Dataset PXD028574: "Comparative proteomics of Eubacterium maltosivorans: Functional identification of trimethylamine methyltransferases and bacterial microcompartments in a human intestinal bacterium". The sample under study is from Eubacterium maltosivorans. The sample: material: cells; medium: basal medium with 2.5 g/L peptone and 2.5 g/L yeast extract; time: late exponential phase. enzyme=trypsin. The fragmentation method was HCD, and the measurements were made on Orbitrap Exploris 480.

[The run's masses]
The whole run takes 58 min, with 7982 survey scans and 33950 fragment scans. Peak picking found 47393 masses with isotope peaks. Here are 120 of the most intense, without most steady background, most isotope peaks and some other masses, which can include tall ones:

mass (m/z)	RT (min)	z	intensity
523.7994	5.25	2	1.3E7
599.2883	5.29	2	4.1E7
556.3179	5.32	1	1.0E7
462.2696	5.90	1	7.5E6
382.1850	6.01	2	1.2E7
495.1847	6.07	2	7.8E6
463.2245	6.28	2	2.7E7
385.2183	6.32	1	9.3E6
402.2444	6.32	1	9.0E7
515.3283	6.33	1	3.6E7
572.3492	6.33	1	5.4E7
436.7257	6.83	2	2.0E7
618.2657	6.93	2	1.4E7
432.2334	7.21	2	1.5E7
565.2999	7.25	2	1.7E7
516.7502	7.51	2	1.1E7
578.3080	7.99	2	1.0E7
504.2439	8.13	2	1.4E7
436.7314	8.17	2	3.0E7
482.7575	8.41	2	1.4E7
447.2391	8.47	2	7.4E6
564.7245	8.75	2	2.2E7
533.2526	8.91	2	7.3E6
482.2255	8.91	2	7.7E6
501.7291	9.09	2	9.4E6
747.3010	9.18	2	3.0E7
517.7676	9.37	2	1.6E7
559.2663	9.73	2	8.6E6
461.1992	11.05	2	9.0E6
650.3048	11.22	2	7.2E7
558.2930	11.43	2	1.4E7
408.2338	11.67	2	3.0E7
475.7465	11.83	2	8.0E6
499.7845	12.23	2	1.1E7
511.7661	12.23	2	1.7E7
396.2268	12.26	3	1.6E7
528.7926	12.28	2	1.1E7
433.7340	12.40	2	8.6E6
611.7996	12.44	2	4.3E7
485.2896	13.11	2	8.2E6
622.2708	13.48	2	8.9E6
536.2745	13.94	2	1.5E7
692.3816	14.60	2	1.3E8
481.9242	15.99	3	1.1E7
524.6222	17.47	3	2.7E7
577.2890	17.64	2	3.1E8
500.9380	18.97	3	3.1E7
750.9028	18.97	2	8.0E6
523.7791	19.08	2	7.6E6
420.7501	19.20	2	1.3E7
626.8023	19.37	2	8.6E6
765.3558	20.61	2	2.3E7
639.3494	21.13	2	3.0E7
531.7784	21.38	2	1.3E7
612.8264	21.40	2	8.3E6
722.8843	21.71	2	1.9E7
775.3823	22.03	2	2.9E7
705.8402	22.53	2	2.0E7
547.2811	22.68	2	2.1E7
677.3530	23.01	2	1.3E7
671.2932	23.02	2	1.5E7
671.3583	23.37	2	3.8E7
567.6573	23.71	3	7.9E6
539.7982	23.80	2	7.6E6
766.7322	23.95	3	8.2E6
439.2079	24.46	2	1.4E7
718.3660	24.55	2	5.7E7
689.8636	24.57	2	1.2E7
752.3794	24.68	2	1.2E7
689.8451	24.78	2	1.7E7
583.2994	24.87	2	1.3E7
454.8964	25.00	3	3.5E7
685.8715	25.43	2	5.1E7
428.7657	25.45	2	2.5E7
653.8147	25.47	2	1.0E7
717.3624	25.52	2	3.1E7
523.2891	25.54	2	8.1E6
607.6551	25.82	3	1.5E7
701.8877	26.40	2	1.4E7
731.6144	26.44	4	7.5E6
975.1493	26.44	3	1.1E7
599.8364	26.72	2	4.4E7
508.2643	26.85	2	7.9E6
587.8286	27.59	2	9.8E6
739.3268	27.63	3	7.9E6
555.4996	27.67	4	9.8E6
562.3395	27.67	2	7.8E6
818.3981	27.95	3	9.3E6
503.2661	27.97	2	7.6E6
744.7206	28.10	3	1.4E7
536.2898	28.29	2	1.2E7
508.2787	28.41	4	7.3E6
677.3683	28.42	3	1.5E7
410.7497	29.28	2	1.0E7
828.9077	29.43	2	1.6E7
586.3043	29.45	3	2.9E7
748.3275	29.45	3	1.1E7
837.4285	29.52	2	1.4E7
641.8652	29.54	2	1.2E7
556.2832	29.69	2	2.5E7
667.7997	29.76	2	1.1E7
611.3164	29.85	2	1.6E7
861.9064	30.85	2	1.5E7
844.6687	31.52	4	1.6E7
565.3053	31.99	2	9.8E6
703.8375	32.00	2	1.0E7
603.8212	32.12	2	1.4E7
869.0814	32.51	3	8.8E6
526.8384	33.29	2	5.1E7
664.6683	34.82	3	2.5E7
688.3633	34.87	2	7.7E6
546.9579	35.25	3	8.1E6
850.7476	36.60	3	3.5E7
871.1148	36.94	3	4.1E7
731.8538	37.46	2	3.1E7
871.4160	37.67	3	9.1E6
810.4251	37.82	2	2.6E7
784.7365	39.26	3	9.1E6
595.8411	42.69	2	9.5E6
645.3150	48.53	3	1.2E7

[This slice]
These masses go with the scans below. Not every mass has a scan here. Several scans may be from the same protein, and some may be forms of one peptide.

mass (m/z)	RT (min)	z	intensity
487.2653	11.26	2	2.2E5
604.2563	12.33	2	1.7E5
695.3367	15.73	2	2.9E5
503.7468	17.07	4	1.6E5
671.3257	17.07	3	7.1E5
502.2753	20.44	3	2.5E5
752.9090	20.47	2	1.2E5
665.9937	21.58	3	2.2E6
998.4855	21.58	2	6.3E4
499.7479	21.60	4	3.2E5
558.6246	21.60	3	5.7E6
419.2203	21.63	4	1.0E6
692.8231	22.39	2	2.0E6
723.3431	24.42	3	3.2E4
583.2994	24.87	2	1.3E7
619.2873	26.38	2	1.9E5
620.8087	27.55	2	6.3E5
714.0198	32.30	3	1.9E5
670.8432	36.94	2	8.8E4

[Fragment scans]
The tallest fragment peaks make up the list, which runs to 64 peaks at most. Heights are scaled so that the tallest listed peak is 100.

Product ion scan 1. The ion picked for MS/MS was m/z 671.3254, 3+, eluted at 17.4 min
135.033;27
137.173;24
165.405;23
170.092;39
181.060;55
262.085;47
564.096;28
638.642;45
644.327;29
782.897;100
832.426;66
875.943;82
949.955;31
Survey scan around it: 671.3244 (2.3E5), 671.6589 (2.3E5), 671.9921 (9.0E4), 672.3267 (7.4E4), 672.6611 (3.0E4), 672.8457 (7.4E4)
Ions assigned:
782.90 y13++
875.94 y15++
832.43 y14++
262.09 b2
Rank 1: NM(ox)SVNTFDEVTKKEPEK
Match confidence: tentative
Source protein: Large ribosomal subunit protein uL2 (rplB, A0A4V1GM18), if the peptide is right

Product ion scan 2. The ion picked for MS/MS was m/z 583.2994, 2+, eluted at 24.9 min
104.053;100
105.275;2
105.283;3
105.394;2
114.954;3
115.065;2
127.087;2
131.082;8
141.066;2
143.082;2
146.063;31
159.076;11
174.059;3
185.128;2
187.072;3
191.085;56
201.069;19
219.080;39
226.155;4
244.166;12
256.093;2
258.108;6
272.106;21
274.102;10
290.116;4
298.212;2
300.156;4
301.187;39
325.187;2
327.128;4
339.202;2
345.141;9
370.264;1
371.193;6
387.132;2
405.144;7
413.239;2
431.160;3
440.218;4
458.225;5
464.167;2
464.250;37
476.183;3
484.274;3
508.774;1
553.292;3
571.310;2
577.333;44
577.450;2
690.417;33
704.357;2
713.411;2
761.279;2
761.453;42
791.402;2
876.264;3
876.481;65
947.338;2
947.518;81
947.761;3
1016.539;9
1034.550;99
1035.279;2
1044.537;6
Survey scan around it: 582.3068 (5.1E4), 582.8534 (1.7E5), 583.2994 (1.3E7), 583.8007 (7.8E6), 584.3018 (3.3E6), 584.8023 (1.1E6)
Ions assigned:
104.05 immonium M
1034.55 y10
947.52 y9
876.48 y8
191.09 a2
577.33 y5
761.45 y7
301.19 y3
219.08 b2
464.25 y4
690.42 y6
272.11 b3-H2O
201.07 b2-H2O
244.17 y2
159.08 internal SA
274.10 internal SAD
345.14 internal SADA
1016.54 y10-H2O
131.08 internal SA-CO
405.14 b4
258.11 internal ADA
371.19 internal ADAI
300.16 internal DAI
226.16 y2-H2O
290.12 b3
187.07 internal AD
476.18 b5
256.09 internal SAD-H2O
413.24 internal DAIL
141.07 internal SA-H2O
298.21 internal AIL
185.13 internal AI
387.13 b4-H2O
508.77 y10-H2O++
Rank 1: MSADAILYGPK
Match confidence: confident
Source protein: XRE family transcriptional regulator (CPZ25_014255, A0A4P9CA74)

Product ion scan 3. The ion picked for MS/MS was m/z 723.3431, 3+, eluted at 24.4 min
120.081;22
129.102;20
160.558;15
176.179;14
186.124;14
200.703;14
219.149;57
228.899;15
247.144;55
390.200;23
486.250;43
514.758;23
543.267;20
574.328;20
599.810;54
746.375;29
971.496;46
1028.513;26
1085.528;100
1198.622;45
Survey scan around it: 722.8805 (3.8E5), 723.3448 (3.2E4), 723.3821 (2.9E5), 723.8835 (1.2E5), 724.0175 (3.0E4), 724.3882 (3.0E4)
Ions assigned:
1085.53 b9
1028.51 b8
514.76 b8++
120.08 immonium F
543.27 b9++
Rank 1: (pyro)-QLLYKHFDGSYSTFGEHR
Match confidence: tentative
Source protein: Alpha-2-macroglobulin (A2M, Q7SIH1, Bos taurus), a common contaminant, if the peptide is right

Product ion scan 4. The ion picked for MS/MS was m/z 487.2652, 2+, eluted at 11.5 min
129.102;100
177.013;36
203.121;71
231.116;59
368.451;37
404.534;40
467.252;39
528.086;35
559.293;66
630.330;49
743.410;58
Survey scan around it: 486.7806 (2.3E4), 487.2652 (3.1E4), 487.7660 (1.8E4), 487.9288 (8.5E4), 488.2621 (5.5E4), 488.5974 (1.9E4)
Ions assigned:
203.12 a2
559.29 y7
231.12 b2
743.41 y9
630.33 y8
Rank 1: MVLAGAGGAAR
Match confidence: fairly confident
Source protein: Shikimate dehydrogenase (NADP(+)) (aroE, A0A4P9CDP5)

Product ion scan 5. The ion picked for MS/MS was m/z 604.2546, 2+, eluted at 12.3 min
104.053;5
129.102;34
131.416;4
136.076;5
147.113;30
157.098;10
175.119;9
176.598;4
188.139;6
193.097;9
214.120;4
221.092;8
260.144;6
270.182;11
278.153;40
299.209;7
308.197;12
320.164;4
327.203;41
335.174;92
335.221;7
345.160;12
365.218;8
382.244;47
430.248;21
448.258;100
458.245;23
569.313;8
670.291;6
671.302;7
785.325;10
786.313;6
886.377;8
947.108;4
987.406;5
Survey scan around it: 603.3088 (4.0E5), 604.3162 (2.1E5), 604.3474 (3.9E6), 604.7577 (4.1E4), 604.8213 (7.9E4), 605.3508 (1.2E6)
Ions assigned:
785.33 y7
175.12 y1
193.10 a2
886.38 y8
221.09 b2
670.29 y6
136.08 immonium Y
104.05 immonium M
987.41 y9
Rank 1: GYTTDGSGYMR
Match confidence: fairly confident
Source protein: Shikimate dehydrogenase (NADP(+)) (aroE, A0A4P9CDP5)

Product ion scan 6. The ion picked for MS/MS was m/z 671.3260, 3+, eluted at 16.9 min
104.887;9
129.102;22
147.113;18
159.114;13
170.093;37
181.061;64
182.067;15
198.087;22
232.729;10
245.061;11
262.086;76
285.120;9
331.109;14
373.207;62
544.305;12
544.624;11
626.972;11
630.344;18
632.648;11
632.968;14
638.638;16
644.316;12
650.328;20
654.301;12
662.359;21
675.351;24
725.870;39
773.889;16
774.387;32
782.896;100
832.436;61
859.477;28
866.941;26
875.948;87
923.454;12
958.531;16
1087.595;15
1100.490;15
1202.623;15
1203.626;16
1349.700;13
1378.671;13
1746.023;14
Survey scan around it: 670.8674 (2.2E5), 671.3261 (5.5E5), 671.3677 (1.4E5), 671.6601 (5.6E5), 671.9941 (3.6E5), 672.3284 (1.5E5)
Ions assigned:
782.90 y13++
875.95 y15++
262.09 b2
373.21 y3
832.44 y14++
725.87 y12++
774.39 y13-NH3++
859.48 y7
866.94 y15-H2O++
675.35 y11++
129.10 y1-H2O
198.09 b2-CH4SO
147.11 y1
630.34 y5
1203.63 y10 iso1
773.89 y13-H2O++
1202.62 y10
1087.60 y9
331.11 b3-H2O
1349.70 y11
544.31 y9++
245.06 b2-NH3
285.12 b3-CH4SO
Rank 1: NM(ox)SVNTFDEVTKKEPEK
Match confidence: confident
Source protein: Large ribosomal subunit protein uL2 (rplB, A0A4V1GM18)

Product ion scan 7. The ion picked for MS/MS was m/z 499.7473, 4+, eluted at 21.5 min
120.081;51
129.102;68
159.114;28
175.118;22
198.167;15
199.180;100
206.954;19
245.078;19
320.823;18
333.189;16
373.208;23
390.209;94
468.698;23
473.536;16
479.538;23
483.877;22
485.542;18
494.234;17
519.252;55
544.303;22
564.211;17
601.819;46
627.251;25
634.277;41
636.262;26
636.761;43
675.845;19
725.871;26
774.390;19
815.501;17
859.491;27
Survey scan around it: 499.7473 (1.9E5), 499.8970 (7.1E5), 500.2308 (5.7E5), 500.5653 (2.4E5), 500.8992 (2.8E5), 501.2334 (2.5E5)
Relative to scan 6, this peptide measures about 16.00 Da lighter. The peaks in common include that scan's y3, y7, y9++ and y12++.
Ions assigned:
129.10 y1-H2O
120.08 immonium F
601.82 y10++
859.49 y7
725.87 y12++
373.21 y3
544.30 y9++
774.39 y13-NH3++
Rank 1: NMSVNTFDEVTKKEPEK
Match confidence: fairly confident
Source protein: Large ribosomal subunit protein uL2 (rplB, A0A4V1GM18)

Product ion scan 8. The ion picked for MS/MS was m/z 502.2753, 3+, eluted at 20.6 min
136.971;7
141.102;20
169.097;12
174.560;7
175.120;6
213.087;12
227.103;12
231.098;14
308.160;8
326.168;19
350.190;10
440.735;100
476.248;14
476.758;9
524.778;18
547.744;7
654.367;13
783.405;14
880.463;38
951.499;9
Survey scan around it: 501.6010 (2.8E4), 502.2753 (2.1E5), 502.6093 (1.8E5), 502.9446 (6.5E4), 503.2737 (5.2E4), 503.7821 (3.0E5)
Ions assigned:
440.74 y8++
880.46 y8
141.10 internal PA-CO
326.17 b3-H2O
524.78 y10++
476.25 y9++
783.41 y7
231.10 b2
654.37 y6
213.09 b2-H2O
169.10 internal PA
227.10 internal PE
951.50 y9
175.12 y1
Rank 1: ETILPAPESAHAIR
Match confidence: confident
Source protein: tryptophan synthase (CPZ25_019830, A0A4P9CFC6)

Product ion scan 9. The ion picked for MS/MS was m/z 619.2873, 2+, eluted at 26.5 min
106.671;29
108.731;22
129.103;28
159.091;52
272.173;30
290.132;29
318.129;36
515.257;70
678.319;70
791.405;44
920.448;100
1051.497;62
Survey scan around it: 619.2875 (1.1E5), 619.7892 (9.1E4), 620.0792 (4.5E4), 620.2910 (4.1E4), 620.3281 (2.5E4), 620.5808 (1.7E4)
Ions assigned:
920.45 y8
515.26 y5
678.32 y6
1051.50 y9
159.09 immonium W
791.41 y7
318.13 b2
272.17 y2
290.13 a2
Rank 1: WMELYGGEPR
Match confidence: confident
Source protein: Arsenate reductase family protein (CPZ25_012495, A0A4P9CBA6)

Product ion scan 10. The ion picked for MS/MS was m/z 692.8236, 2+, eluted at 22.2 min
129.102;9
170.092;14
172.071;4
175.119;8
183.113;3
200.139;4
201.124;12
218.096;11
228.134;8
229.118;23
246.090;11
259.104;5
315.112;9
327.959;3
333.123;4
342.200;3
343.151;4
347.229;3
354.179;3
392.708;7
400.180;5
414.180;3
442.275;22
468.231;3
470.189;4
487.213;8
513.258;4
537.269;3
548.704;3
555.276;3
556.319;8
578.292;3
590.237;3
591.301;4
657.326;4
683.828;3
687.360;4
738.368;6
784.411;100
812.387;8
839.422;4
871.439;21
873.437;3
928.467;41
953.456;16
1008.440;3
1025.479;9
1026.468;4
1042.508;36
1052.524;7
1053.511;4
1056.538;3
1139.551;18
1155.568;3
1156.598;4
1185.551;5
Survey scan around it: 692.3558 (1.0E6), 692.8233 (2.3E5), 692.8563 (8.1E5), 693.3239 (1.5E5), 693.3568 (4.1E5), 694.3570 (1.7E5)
Ions assigned:
1139.55 y10
953.46 y8
218.10 a2
246.09 b2
129.10 y1-H2O
315.11 b3-H2O
1052.52 y9
738.37 y6
333.12 b3
591.30 y5
839.42 y7
683.83 p-H2O++
468.23 y8-H2O++
414.18 b4-H2O
347.23 y3
Rank 1: NMSVNTFDEVTK
Match confidence: confident
Source protein: Large ribosomal subunit protein uL2 (rplB, A0A4V1GM18)
Probably mixed in: LDINGSPMNPVAR, charge 2, m/z 692.36; its peaks: y1 175.12, b2 229.12, b3 342.20, y4 442.28, y5 556.32, y6 687.36, y7 784.41, y9 928.47, y10 1042.51

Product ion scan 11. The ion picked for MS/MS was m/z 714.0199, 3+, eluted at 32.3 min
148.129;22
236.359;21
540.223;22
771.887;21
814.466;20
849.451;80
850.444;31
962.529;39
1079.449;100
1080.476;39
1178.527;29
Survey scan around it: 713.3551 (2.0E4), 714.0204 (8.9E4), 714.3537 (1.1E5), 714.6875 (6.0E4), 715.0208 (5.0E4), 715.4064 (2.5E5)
Ions assigned:
1079.45 b9
849.45 y8
962.53 y9
1178.53 b10
540.22 b9++
Rank 1: TMTREEMAEVLSTNGMLVK
Match confidence: tentative
Source protein: Arsenate reductase family protein (CPZ25_012495, A0A4P9CBA6), if the peptide is right

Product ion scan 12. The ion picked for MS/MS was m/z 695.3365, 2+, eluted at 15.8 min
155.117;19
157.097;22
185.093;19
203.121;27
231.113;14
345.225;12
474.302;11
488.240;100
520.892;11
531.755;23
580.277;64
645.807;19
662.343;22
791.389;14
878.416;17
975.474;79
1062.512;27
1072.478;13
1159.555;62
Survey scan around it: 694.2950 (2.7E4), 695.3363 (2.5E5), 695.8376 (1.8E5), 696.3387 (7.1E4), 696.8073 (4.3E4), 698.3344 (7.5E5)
Ions assigned:
488.24 y9++
975.47 y9
580.28 y11++
1159.56 y11
203.12 a2
1062.51 y10
531.76 y10++
157.10 internal PS-CO
662.34 y6
645.81 y12++
185.09 internal PS
878.42 y8
791.39 y7
231.11 b2
345.23 y3
Rank 1: VMPSPSETTDIGR
Match confidence: confident
Source protein: tryptophan synthase (CPZ25_019830, A0A4P9CFC6)

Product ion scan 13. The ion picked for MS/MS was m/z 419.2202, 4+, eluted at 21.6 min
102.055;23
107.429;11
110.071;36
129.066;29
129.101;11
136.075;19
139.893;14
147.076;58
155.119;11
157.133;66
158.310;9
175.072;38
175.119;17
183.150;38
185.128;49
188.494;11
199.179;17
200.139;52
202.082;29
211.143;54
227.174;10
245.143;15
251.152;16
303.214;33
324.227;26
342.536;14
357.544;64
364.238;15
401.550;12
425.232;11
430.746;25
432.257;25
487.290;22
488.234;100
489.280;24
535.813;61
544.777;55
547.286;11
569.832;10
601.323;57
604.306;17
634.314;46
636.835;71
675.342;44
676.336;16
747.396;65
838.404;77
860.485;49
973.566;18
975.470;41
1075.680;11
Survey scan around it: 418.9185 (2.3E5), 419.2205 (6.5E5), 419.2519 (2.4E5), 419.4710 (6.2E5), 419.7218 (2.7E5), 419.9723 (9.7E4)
Ions assigned:
488.23 y8++
838.40 y7
636.84 y11++
147.08 a2
601.32 y10++
544.78 y9++
675.34 y6
975.47 y8
175.07 b2
110.07 immonium H
303.21 y2
202.08 internal SN
432.26 y3
489.28 y4
102.06 immonium E
136.08 immonium Y
199.18 internal LI-CO
175.12 y1
604.31 y5
251.15 internal IH
364.24 internal LIH
245.14 y4++
227.17 internal LI
Rank 1: SSNIALIHYADGEKR
Match confidence: confident
Source protein: Large ribosomal subunit protein uL2 (rplB, A0A4V1GM18)
Probably mixed in: LAPLIISDERK, charge 3, m/z 418.92; its peaks: b2 185.13, y4 547.29, y5 634.31, y6 747.40, y7 860.49, y8 973.57

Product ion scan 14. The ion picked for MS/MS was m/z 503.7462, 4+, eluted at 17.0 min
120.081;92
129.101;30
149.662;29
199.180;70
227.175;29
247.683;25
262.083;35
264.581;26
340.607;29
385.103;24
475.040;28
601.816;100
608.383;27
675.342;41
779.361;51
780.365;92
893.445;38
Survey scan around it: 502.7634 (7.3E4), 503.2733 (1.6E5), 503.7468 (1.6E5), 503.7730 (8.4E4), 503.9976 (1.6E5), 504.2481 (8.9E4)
Ions assigned:
601.82 y10++
120.08 immonium F
675.34 y11++
262.08 b2
129.10 y1-H2O
Rank 1: NM(ox)SVNTFDEVTKKEPEK
Match confidence: tentative
Source protein: Large ribosomal subunit protein uL2 (rplB, A0A4V1GM18), if the peptide is right

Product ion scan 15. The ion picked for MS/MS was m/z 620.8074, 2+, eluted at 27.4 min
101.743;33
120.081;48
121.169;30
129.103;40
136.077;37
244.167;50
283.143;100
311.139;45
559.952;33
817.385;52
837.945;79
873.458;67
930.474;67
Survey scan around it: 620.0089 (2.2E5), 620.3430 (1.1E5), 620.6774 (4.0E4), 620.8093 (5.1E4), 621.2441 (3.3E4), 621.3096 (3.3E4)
Ions assigned:
283.14 a2
930.47 y8
817.39 y7
244.17 y2
120.08 immonium F
311.14 b2
129.10 y1-H2O
136.08 immonium Y
Rank 1: FYLSEEDLPK
Match confidence: fairly confident
Source protein: tryptophan synthase (CPZ25_019830, A0A4P9CFC6)

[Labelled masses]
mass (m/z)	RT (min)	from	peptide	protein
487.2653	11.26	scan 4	MVLAGAGGAAR	aroE
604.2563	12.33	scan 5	GYTTDGSGYMR	aroE
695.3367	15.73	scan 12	VMPSPSETTDIGR	tryptophan synthase (A0A4P9CFC6)
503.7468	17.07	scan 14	NM(ox)SVNTFDEVTKKEPEK (uncertain)	rplB, if the peptide is right
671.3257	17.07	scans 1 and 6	NM(ox)SVNTFDEVTKKEPEK	rplB
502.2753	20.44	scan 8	ETILPAPESAHAIR	tryptophan synthase (A0A4P9CFC6)
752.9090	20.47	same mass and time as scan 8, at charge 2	ETILPAPESAHAIR	tryptophan synthase (A0A4P9CFC6)
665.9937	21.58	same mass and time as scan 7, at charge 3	NMSVNTFDEVTKKEPEK	rplB
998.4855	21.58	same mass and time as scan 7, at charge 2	NMSVNTFDEVTKKEPEK	rplB
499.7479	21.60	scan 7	NMSVNTFDEVTKKEPEK	rplB
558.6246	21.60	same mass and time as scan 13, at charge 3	SSNIALIHYADGEKR	rplB
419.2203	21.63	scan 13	SSNIALIHYADGEKR	rplB
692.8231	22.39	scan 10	NMSVNTFDEVTK	rplB
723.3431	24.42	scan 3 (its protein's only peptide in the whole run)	(pyro)-QLLYKHFDGSYSTFGEHR (uncertain)	A2M of Bos taurus, a contaminant, if the peptide is right (rests on one peptide)
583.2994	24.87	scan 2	MSADAILYGPK	XRE family transcriptional regulator (A0A4P9CA74)
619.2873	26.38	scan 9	WMELYGGEPR	Arsenate reductase family protein (A0A4P9CBA6)
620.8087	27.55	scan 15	FYLSEEDLPK	tryptophan synthase (A0A4P9CFC6)
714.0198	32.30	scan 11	TMTREEMAEVLSTNGMLVK (uncertain)	Arsenate reductase family protein (A0A4P9CBA6), if the peptide is right
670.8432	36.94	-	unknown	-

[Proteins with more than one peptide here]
- Scans 4 and 5: 2 peptides of Shikimate dehydrogenase (NADP(+)) (aroE, A0A4P9CDP5). These scans cover residues 104-114 and 128-138 of its 284 residues.
- Scans 6, 7, 10 and 13: 3 peptides of Large ribosomal subunit protein uL2 (rplB, A0A4V1GM18). These scans cover residues 15-31 and 88-102 of its 277 residues. Scans 1 and 14 may belong here too.
- Scans 8, 12 and 15: 3 peptides of tryptophan synthase (CPZ25_019830, A0A4P9CFC6). These scans cover residues 8-17, 184-196 and 380-393 of its 459 residues.